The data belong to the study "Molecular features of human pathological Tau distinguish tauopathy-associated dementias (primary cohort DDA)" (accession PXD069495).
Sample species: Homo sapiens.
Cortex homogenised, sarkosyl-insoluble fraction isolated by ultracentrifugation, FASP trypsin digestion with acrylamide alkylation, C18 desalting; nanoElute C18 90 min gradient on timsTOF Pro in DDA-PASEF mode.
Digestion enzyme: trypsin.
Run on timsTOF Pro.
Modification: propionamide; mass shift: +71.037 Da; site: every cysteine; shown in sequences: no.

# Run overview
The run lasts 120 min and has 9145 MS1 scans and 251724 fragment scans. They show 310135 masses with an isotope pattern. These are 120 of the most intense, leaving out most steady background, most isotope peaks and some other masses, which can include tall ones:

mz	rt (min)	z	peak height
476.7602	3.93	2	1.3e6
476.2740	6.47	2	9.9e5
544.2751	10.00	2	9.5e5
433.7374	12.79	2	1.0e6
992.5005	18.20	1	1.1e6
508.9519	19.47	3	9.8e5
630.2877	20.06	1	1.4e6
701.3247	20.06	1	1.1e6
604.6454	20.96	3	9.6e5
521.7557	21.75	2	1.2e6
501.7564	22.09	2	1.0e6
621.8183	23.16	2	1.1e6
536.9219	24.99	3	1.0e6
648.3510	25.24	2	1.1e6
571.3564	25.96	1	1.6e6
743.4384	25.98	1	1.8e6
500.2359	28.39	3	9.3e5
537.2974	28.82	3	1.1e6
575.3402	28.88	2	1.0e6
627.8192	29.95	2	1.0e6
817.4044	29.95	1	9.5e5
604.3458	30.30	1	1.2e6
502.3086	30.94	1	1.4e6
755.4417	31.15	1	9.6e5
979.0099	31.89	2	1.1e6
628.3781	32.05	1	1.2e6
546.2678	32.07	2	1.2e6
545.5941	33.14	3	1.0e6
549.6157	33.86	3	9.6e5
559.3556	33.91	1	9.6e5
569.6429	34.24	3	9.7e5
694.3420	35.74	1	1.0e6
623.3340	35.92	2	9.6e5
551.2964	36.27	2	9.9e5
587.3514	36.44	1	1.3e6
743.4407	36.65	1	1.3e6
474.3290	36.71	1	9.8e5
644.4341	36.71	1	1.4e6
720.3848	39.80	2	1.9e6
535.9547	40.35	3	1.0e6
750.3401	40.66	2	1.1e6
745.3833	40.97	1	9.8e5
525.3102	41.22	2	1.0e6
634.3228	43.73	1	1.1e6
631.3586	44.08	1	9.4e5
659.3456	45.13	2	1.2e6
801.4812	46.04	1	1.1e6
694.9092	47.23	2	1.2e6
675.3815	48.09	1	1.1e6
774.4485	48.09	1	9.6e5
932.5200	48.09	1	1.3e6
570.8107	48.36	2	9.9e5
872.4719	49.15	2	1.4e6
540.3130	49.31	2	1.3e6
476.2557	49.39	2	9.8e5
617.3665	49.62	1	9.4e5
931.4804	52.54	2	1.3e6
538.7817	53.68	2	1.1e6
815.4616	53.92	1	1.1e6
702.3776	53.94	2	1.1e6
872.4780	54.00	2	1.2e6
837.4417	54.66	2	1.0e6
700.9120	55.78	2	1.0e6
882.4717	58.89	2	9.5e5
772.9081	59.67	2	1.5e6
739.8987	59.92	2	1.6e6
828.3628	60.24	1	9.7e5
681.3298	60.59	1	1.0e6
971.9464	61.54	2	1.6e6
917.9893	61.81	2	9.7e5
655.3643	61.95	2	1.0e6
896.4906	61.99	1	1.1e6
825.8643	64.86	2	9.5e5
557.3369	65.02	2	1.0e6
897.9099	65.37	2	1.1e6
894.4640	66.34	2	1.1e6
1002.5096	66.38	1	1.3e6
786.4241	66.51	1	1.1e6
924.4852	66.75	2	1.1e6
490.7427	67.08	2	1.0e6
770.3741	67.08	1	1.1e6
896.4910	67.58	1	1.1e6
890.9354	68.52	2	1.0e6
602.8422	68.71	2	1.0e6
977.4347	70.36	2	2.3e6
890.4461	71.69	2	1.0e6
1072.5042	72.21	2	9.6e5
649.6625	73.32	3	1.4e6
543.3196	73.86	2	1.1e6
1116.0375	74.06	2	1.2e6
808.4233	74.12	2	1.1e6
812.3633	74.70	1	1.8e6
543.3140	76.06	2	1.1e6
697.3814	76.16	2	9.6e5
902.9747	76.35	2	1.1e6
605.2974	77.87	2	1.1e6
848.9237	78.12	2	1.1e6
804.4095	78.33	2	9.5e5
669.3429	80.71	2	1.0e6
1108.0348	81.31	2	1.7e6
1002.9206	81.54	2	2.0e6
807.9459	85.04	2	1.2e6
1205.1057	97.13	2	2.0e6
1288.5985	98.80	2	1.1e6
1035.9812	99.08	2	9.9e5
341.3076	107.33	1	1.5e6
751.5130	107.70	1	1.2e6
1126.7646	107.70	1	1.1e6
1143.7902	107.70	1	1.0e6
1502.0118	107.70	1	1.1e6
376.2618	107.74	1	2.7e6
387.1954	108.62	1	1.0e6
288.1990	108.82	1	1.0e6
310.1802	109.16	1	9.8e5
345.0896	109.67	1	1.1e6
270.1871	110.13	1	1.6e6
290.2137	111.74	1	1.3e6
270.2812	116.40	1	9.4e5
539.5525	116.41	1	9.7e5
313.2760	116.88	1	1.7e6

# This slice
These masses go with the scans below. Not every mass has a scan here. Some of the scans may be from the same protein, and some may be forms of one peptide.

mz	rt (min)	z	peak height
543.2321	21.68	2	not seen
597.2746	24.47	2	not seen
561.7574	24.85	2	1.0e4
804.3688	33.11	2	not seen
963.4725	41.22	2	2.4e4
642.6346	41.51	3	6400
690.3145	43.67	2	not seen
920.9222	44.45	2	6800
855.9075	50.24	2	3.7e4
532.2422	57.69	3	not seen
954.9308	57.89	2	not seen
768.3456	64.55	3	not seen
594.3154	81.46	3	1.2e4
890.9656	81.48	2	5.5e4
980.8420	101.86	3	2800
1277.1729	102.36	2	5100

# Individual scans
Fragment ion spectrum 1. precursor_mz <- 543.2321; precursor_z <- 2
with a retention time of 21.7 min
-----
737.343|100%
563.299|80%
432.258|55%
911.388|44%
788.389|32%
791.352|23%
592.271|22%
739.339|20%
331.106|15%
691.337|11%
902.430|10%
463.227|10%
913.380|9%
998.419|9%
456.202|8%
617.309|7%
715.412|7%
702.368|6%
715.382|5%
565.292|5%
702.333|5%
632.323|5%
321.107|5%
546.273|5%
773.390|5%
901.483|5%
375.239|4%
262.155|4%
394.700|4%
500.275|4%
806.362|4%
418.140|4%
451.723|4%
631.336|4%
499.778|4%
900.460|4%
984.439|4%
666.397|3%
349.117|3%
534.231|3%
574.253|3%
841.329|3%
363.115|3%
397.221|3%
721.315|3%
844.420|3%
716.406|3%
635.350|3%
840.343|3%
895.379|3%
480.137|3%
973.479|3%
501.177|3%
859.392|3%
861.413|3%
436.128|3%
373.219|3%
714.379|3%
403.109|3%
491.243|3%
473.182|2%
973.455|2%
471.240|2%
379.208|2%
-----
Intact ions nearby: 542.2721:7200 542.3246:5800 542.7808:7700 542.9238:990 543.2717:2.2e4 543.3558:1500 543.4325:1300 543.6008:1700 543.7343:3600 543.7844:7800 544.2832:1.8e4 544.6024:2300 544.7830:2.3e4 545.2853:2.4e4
Assignment: SSCCMGLSR
Confidence: firm, 99%
Alternative assignments: none found
Assigned peaks:
262.155 → y2
331.106 → b3-H2O
349.117 → b3
363.115 → int CMG
375.239 → y3
432.258 → y4
456.202 → y7++
534.231 → parent-H2O++
546.273 → y5-NH3
563.299 → y5
737.343 → y6
911.388 → y7
998.419 → y8
Another precursor seems to contribute: IANPVEGSSGR (2+, m/z 543.79): y5 463.227, y6 592.271, y7 691.337, y8 788.389, y9 902.430, y10 973.479

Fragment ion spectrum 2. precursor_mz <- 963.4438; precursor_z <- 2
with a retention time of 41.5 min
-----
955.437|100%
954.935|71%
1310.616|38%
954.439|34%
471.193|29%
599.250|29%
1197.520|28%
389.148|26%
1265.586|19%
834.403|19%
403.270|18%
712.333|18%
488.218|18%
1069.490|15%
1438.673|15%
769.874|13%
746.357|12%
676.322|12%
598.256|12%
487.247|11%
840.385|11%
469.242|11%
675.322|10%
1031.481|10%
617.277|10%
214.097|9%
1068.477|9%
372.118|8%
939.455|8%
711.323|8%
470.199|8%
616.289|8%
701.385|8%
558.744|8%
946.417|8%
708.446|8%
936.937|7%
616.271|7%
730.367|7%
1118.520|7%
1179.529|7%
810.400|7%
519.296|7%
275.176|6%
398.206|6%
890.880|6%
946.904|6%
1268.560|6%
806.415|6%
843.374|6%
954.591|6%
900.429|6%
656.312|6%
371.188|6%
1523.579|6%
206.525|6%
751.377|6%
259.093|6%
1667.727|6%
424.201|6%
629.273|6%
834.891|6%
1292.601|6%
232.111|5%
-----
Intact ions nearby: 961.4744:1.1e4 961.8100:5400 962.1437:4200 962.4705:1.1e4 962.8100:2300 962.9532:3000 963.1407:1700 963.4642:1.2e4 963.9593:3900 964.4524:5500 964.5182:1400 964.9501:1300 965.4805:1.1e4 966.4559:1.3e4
Assignment: QMEVQLEEEYEDKQK
Confidence: firm, 99%
Alternative assignments: none found
Assigned peaks:
232.111 → a2
259.093 → int EE
275.176 → y2
372.118 → b3-NH3
389.148 → b3
403.270 → y3
470.199 → b4-H2O
471.193 → b4-NH3
488.218 → b4
598.256 → b5-H2O
599.250 → b5-NH3
616.271 → b5
711.323 → y11-NH3++
712.333 → b6-NH3
810.400 → y6
840.385 → b7-H2O
939.455 → y7
954.439 → parent-H2O++
954.935 → parent-NH3++
955.437 → parent-NH3++ isotope
1068.477 → y8
1179.529 → y9-H2O
1197.520 → y9
1292.601 → y10-H2O
1310.616 → y10
1438.673 → y11

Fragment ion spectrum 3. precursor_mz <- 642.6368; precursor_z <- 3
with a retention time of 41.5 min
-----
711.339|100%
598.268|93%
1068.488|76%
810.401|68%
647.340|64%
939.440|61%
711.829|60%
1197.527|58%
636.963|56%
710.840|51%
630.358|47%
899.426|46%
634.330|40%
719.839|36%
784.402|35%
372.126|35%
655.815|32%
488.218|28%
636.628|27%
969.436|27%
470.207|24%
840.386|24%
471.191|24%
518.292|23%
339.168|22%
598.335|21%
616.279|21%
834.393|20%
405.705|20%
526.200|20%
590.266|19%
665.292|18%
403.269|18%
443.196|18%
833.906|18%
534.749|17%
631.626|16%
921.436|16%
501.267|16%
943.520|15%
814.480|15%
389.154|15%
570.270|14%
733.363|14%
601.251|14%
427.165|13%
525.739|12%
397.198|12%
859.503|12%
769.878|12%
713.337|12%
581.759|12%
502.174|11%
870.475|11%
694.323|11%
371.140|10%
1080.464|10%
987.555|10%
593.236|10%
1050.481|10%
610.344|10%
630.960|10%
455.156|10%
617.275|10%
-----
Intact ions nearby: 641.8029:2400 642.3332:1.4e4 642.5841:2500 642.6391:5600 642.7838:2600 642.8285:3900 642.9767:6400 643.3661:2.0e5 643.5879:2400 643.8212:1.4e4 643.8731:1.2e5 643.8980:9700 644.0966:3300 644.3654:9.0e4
The same neutral mass as scan 2, at another charge and at about the same time. The peaks in common include that scan's b3, b4, b5, y3, y6, y7, y8 and y9.
Assignment: QMEVQLEEEYEDKQK
Confidence: firm, 99%
Alternative assignments: none found
Assigned peaks:
371.140 → b3-H2O
372.126 → b3-NH3
389.154 → b3
403.269 → y3
405.705 → y6++
470.207 → b4-H2O
471.191 → b4-NH3
488.218 → b4
501.267 → y4-NH3
518.292 → y4
525.739 → y8-H2O++
534.749 → y8++
590.266 → y9-H2O++
598.268 → b5-H2O
616.279 → b5
636.628 → parent-H2O+++
636.963 → parent-NH3+++
647.340 → y5
655.815 → y10++
710.840 → y11-H2O++
711.339 → b6-H2O
719.839 → y11++
810.401 → y6
833.906 → y13++
840.386 → b7-H2O
899.426 → y14++
921.436 → y7-H2O
939.440 → y7
969.436 → b8-H2O
1050.481 → y8-H2O
1068.488 → y8
1197.527 → y9

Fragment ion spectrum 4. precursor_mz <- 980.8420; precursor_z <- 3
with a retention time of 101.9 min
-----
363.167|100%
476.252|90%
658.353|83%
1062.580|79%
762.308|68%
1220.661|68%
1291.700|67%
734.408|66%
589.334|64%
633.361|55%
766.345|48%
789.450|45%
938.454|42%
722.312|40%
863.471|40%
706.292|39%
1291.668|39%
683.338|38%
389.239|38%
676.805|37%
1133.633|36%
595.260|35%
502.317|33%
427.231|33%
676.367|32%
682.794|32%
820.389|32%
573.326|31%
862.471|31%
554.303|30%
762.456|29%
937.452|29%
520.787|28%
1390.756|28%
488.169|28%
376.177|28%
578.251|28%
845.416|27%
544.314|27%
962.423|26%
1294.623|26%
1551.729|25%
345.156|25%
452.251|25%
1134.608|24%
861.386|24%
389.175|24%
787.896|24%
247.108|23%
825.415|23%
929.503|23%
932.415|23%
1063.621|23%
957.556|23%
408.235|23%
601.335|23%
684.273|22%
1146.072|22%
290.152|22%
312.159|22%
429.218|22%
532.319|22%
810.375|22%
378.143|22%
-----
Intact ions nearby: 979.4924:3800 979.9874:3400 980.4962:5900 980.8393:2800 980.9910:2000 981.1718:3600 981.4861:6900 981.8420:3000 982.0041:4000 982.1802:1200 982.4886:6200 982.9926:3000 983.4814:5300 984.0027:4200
Assignment: FSQILSLDFDQAGQVASASIQTMLLEK
Confidence: firm, 99%
Alternative assignments: none found
Assigned peaks:
345.156 → b3-H2O
363.167 → b3
389.239 → y3
476.252 → b4
502.317 → y4
589.334 → b5
633.361 → y5
658.353 → b6-H2O
676.367 → b6
734.408 → y6
789.450 → b7
862.471 → y7
957.556 → y8-H2O
1062.580 → y9
1133.633 → y10
1220.661 → y11
1291.700 → y12
1294.623 → b11
1390.756 → y13

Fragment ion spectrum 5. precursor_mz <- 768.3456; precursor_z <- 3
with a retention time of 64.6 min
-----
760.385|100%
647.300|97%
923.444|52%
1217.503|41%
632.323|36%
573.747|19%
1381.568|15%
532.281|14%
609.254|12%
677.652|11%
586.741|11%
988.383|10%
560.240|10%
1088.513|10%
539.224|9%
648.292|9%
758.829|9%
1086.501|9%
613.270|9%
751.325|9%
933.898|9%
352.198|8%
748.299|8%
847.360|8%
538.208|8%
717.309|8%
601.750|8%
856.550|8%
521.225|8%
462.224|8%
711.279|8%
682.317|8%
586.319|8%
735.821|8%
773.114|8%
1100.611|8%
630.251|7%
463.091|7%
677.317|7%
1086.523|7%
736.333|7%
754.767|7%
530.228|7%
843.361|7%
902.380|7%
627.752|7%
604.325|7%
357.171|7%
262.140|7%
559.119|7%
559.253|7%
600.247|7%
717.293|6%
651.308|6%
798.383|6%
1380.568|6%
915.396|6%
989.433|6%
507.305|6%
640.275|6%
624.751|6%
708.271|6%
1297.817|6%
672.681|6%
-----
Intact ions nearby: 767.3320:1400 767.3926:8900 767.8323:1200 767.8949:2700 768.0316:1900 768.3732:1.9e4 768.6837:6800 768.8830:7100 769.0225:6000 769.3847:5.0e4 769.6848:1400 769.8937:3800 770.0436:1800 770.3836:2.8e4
Assignment: SSEYHLEDNAAYYLN(deam)DLER
Confidence: good, 90%
Alternative assignments: none found
Assigned peaks:
462.224 → y7++
532.281 → y4
573.747 → b10++
600.247 → b11-H2O++
609.254 → b11++
647.300 → y5
717.309 → b6
760.385 → y6
923.444 → y7
1086.501 → y8
1217.503 → b11
1380.568 → b12

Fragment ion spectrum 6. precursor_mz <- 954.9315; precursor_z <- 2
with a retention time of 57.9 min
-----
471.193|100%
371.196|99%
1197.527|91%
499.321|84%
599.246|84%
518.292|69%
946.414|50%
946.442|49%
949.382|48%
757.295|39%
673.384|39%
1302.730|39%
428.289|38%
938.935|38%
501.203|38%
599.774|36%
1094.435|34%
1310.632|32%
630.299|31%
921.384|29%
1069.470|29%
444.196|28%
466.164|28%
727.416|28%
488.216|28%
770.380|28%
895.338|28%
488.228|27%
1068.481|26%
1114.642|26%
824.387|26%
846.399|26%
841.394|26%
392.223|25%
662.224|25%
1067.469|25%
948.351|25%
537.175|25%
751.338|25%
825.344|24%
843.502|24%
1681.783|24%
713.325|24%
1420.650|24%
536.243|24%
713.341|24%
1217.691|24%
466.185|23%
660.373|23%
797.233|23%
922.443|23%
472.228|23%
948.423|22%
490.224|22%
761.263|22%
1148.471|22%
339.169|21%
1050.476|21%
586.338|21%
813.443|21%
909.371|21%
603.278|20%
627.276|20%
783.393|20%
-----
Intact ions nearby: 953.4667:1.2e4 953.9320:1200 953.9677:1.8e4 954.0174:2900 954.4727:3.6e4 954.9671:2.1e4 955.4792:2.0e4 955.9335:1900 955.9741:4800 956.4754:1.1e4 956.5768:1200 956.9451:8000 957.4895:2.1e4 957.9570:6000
Against scan 2, the neutral mass is about 17.02 Da lighter. Recurring here: scan 2's y8 and y9. Shifted by that mass: that scan's b4 to 471.193, b5 to 599.246.
Assignment: (pyro)-QMEVQLEEEYEDKQK
Confidence: good, 90%
Alternative assignments: none found
Assigned peaks:
471.193 → b4
488.216 → int MEVQ
518.292 → y4
599.246 → b5
630.299 → y5-NH3
946.414 → parent-NH3++
1050.476 → y8-H2O
1068.481 → y8
1197.527 → y9
1420.650 → y11-H2O

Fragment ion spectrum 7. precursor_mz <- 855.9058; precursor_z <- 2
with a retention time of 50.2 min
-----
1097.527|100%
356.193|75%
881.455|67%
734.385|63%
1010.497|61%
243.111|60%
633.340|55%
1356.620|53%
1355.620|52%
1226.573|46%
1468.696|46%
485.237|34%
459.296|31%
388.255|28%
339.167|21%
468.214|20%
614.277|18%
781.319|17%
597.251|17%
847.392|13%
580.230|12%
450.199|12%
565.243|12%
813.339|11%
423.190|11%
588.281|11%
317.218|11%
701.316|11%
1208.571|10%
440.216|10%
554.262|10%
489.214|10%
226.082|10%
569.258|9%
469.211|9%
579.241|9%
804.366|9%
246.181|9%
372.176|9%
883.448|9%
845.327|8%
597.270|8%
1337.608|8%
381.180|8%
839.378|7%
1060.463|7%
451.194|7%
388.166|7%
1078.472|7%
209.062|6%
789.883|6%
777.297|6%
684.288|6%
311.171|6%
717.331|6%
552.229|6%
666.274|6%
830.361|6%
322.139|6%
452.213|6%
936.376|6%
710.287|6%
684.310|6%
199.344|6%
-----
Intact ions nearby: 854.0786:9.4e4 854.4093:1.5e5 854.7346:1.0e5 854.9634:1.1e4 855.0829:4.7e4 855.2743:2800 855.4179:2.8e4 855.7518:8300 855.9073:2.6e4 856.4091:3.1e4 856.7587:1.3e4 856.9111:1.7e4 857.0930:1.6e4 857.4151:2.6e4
Assignment: NQLEESEFTCAAAVK
Confidence: firm, 99%
Alternative assignments: none found
Assigned peaks:
226.082 → b2-NH3
243.111 → b2
246.181 → y2
317.218 → y3
339.167 → b3-NH3
356.193 → b3
372.176 → int LEE
388.166 → int CAAA
388.255 → y4
459.296 → y5
468.214 → b4-NH3
485.237 → b4
597.251 → b5-NH3
614.277 → b5
633.340 → y6
684.288 → b6-NH3
701.316 → b6
734.385 → y7
789.883 → y14-H2O++
830.361 → b7
847.392 → parent-NH3++
881.455 → y8
1010.497 → y9
1060.463 → b9-H2O
1078.472 → b9
1097.527 → y10
1208.571 → y11-H2O
1226.573 → y11
1337.608 → y12-H2O
1355.620 → y12
1356.620 → y12 isotope
1468.696 → y13

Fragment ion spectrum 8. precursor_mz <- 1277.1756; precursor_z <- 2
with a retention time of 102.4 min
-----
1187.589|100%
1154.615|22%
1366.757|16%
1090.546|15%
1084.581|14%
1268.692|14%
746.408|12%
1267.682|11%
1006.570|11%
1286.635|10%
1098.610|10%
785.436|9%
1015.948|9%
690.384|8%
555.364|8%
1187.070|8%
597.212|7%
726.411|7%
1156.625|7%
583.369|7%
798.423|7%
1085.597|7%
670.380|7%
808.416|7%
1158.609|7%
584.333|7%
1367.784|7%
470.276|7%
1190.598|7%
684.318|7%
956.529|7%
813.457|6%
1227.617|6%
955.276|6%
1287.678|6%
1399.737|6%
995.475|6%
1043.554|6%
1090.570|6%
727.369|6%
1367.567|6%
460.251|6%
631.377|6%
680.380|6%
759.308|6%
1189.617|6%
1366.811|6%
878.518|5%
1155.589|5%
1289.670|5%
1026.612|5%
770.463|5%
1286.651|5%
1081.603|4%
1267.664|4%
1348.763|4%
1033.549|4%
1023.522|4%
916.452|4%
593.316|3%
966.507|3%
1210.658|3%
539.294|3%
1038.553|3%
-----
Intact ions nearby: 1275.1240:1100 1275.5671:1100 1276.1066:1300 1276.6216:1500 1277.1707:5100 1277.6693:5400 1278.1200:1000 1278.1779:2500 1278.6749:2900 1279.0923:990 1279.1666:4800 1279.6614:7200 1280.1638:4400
Assignment: GLLWLLEEEALVPGASEDTLLER
Confidence: good, 90%
Alternative assignments: none found
Assigned peaks:
470.276 → b4
555.364 → a5
583.369 → b5
631.377 → y5
727.369 → y14-NH3++
746.408 → y6
1033.549 → y19-H2O++
1090.546 → y10
1154.615 → b10
1187.589 → y11
1267.682 → b11
1268.692 → b11 isotope
1286.651 → y12
1348.763 → b12-H2O
1366.757 → b12
1399.737 → y13

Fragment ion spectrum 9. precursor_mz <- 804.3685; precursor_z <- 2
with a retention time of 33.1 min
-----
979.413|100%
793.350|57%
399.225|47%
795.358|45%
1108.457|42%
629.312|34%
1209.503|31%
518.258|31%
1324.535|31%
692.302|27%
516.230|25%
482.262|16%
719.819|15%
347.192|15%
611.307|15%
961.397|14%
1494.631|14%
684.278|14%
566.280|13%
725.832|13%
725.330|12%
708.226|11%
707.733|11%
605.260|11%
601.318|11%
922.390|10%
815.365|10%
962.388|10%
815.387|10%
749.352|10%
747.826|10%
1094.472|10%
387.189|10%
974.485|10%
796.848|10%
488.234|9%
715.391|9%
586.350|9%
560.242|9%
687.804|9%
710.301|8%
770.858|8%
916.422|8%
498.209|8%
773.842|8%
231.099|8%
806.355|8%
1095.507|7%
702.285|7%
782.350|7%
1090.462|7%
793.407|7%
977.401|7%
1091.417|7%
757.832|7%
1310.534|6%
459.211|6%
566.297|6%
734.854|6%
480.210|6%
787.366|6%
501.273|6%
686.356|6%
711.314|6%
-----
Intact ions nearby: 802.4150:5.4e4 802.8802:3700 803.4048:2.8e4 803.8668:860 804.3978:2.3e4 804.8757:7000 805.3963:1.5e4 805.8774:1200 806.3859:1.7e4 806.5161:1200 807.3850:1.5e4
Assignment: IGLDTEGETCGNAEK
Confidence: firm, 99%
Alternative assignments: none found
Assigned peaks:
231.099 → int TE
347.192 → y3
387.189 → int GLDT
399.225 → b4
459.211 → int LDTE
482.262 → b5-H2O
518.258 → y5
601.318 → a6
605.260 → y11++
611.307 → b6-H2O
629.312 → b6
692.302 → y6
710.301 → y13-H2O++
747.826 → y14++
793.350 → y7
795.358 → parent-H2O++
815.387 → b8
916.422 → b9
922.390 → y8
961.397 → y9-H2O
962.388 → y9-NH3
979.413 → y9
1090.462 → b10
1091.417 → y10-NH3
1108.457 → y10
1209.503 → y11
1324.535 → y12
1494.631 → y14

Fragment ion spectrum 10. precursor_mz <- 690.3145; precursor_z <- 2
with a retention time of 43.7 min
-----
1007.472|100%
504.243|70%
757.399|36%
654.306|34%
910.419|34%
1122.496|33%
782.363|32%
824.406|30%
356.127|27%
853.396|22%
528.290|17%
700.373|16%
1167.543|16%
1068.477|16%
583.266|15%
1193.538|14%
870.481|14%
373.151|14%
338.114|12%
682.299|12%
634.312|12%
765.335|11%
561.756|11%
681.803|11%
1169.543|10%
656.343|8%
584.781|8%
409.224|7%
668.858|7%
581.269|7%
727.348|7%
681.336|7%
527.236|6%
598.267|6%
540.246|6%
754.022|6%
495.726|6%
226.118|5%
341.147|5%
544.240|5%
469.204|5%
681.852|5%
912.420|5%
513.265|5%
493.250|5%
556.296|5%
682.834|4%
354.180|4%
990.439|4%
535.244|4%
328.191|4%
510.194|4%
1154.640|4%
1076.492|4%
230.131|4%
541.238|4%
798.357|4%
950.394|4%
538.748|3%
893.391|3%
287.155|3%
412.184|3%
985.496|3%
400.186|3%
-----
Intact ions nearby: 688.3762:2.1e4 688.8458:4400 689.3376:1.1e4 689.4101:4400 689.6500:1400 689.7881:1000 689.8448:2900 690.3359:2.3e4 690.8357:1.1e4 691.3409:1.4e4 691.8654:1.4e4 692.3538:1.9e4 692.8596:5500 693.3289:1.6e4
Assignment: WADPGAQACFSR
Confidence: firm, 99%
Alternative assignments: none found
Assigned peaks:
226.118 → int PGA
230.131 → a2
341.147 → int ADPG
354.180 → int PGAQ
373.151 → b3
409.224 → y3
495.726 → y9-NH3++
504.243 → y9++
561.756 → y10++
583.266 → y4
598.267 → b6
654.306 → y5
681.803 → parent-NH3++
682.299 → parent-NH3++ isotope
765.335 → y6-NH3
782.363 → y6
853.396 → y7
893.391 → y8-NH3
910.419 → y8
990.439 → y9-NH3
1007.472 → y9
1122.496 → y10
1193.538 → y11

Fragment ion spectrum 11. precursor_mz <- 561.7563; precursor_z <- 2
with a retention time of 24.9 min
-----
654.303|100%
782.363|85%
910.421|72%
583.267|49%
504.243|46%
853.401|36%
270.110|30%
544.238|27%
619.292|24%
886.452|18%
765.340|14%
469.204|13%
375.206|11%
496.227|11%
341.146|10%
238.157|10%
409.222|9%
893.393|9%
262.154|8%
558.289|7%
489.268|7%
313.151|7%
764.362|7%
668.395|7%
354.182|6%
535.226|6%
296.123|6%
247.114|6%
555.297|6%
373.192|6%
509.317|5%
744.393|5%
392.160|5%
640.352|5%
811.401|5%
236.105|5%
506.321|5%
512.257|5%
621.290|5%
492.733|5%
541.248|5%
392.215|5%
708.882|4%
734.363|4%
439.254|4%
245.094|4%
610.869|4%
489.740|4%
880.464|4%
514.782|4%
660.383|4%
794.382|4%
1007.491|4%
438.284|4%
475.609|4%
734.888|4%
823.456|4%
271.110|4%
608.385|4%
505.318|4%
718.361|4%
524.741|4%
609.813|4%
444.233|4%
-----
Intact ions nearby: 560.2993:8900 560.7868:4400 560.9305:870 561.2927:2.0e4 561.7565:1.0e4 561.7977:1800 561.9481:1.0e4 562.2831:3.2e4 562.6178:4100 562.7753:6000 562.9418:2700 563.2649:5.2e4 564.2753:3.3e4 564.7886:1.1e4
Compared with scan 10, this peptide measures about 257.12 Da lighter. The peaks in common include scan 10's y3, y4, y5, y6, y7, y8, y9 and y9++. Shifted by that mass: scan 10's b6 to 341.146 (b4 here).
Assignment: DPGAQACFSR
Confidence: firm, 99%
Alternative assignments: none found
Assigned peaks:
262.154 → y2
270.110 → b3
313.151 → a4
341.146 → b4
409.222 → y3
469.204 → b5
504.243 → y9++
583.267 → y4
654.303 → y5
764.362 → y6-H2O
765.340 → y6-NH3
782.363 → y6
853.401 → y7
893.393 → y8-NH3
910.421 → y8
1007.491 → y9

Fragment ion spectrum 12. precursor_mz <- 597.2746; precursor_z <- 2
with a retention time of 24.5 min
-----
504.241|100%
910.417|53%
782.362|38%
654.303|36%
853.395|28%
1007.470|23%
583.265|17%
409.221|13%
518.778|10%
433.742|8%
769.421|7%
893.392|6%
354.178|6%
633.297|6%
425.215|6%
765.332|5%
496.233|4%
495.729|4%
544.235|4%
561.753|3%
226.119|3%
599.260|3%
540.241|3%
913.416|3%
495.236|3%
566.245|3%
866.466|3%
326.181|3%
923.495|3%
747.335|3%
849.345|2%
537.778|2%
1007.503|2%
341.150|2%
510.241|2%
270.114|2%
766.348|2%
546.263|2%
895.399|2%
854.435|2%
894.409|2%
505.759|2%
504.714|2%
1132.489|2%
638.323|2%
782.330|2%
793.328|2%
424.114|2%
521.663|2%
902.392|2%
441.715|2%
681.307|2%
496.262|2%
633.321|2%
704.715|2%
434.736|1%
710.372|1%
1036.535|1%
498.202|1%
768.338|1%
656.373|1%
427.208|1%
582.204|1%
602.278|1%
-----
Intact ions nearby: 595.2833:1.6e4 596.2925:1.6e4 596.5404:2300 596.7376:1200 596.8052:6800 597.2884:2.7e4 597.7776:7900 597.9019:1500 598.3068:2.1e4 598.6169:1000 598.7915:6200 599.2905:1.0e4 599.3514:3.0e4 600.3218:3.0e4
Relative to scan 11, the neutral mass is about 71.04 Da heavier. The peaks in common include that scan's y3, y4, y5, y6, y7, y8, y9 and y9++. Shifted by that mass: scan 11's b3 to 341.150 (b4 here), b5 to 540.241 (b6 here).
Assignment: ADPGAQACFSR
Confidence: firm, 99%
Alternative assignments: none found
Assigned peaks:
226.119 → int PGA
341.150 → b4
354.178 → int PGAQ
409.221 → y3
425.215 → int PGAQA
427.208 → y7++
495.236 → y9-H2O++
495.729 → y9-NH3++
496.233 → y9-NH3++ isotope
504.241 → y9++
540.241 → b6
561.753 → y10++
566.245 → y4-NH3
583.265 → y4
599.260 → int PGAQAC
654.303 → y5
765.332 → y6-NH3
782.362 → y6
853.395 → y7
893.392 → y8-NH3
910.417 → y8
1007.470 → y9

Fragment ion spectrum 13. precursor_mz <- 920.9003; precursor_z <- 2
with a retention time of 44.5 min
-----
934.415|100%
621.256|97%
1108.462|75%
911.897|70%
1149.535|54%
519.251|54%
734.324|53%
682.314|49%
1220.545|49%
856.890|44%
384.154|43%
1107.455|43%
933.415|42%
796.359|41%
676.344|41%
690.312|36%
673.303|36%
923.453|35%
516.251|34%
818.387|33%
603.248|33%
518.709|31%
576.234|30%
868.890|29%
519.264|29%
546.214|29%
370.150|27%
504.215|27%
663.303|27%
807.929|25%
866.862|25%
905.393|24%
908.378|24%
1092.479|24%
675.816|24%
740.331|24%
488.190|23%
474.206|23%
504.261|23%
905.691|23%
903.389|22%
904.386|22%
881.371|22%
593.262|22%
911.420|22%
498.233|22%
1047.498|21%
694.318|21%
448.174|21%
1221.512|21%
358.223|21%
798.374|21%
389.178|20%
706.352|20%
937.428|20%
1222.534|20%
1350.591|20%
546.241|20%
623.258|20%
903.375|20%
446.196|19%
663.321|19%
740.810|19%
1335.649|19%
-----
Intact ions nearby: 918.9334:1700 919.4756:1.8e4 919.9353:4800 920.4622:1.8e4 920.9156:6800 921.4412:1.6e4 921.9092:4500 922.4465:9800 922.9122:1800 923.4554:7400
Assignment: GASFEELCHNYTQDR
Confidence: good, 90%
Alternative assignments: none found
Assigned peaks:
519.251 → y4
621.256 → b6
682.314 → y5
796.359 → y6
908.378 → b8
911.897 → parent-H2O++
933.415 → y7
1107.455 → y8
1220.545 → y9

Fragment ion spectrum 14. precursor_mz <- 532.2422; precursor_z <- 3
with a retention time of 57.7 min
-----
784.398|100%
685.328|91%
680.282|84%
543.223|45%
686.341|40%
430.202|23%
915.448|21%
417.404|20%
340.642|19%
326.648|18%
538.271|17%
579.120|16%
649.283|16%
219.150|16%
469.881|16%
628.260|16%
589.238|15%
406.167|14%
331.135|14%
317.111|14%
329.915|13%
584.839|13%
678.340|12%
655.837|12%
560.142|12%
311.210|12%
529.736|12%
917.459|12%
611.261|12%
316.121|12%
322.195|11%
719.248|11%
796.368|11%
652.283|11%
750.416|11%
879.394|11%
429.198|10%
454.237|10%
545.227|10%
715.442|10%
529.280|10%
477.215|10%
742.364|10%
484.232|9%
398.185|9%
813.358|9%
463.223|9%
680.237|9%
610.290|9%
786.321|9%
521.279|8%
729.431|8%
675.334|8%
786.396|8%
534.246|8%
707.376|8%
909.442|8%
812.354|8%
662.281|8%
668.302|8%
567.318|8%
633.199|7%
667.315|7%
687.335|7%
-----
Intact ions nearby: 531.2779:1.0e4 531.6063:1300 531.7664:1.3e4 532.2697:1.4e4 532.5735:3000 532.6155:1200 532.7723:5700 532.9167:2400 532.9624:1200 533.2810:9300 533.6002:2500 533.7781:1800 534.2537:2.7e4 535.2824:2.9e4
Assignment: QGYPD(-h2o)HMVFSEFR
Confidence: speculative, 35%
Alternative assignments: none found
Assigned peaks:
322.195 → y2
331.135 → b3-H2O
340.642 → b6++
406.167 → b7++
463.223 → int VFSE
538.271 → y4
543.223 → b5
628.260 → b11-H2O++
652.283 → a6
662.281 → b6-H2O
667.315 → y5-H2O
668.302 → y5-NH3
680.282 → b6
685.328 → y5
784.398 → y6
915.448 → y7

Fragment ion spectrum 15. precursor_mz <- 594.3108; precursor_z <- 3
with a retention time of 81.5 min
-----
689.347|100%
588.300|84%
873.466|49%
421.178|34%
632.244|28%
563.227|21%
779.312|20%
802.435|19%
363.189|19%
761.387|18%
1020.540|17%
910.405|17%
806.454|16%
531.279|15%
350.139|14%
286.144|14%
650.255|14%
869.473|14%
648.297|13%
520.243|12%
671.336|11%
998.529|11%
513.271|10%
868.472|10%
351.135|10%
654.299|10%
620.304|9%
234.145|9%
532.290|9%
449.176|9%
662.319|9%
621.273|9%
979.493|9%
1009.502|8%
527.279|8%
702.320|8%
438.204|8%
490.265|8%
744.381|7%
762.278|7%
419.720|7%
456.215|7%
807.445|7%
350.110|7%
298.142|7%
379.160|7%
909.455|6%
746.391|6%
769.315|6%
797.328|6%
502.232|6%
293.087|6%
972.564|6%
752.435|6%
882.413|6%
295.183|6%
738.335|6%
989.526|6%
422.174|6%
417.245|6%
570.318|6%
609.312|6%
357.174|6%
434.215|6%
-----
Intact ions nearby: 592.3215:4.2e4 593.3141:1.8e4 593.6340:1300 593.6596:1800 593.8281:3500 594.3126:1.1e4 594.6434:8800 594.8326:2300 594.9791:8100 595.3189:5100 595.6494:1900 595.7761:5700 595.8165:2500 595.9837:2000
Assignment: AYDAVQLFALTGPAESK
Confidence: firm, 99%
Alternative assignments: none found
Assigned peaks:
234.145 → y2
286.144 → y6-NH3++
298.142 → int PAE
350.139 → b3
363.189 → y3
421.178 → b4
502.232 → b5-H2O
513.271 → y5-H2O
520.243 → b5
531.279 → y5
588.300 → y6
620.304 → a6
648.297 → b6
671.336 → y7-H2O
689.347 → y7
761.387 → b7
802.435 → y8
873.466 → y9
979.493 → b9
1020.540 → y10

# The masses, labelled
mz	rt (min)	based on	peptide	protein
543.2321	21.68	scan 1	SSCCMGLSR	MYO18A
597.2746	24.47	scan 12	ADPGAQACFSR	GNAZ
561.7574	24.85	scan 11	DPGAQACFSR	GNAZ
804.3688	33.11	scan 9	IGLDTEGETCGNAEK	Mgu
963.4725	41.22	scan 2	QMEVQLEEEYEDKQK	MYO18A
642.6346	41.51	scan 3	QMEVQLEEEYEDKQK	MYO18A
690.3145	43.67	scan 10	WADPGAQACFSR	GNAZ
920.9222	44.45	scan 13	GASFEELCHNYTQDR	MYO18A
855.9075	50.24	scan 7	NQLEESEFTCAAAVK	MYO18A
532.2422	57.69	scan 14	QGYPD(-h2o)HMVFSEFR (only a guess)	MYO18A, if the peptide is right
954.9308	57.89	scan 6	(pyro)-QMEVQLEEEYEDKQK	MYO18A
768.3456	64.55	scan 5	SSEYHLEDNAAYYLN(deam)DLER	GNAZ
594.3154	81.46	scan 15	AYDAVQLFALTGPAESK	GNAZ
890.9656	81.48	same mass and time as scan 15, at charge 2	AYDAVQLFALTGPAESK	GNAZ
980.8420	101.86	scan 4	FSQILSLDFDQAGQVASASIQTMLLEK	MYO18A
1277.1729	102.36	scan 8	GLLWLLEEEALVPGASEDTLLER	MYO18A

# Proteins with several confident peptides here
- Scans 1, 2, 3, 4, 6, 7, 8 and 13: 6 peptides of Unconventional myosin-XVIIIa (MYO18A, Q92614). These scans cover residues 556-582, 804-818, 878-900, 1161-1169, 1610-1624 and 1690-1704 of its 2054 residues. Scan 14 may belong here too.
- Scans 5, 10, 11, 12 and 15: 5 peptides of Guanine nucleotide-binding protein G(z) subunit alpha (GNAZ, P19086). These scans cover residues 101-117 and 132-162 of its 355 residues.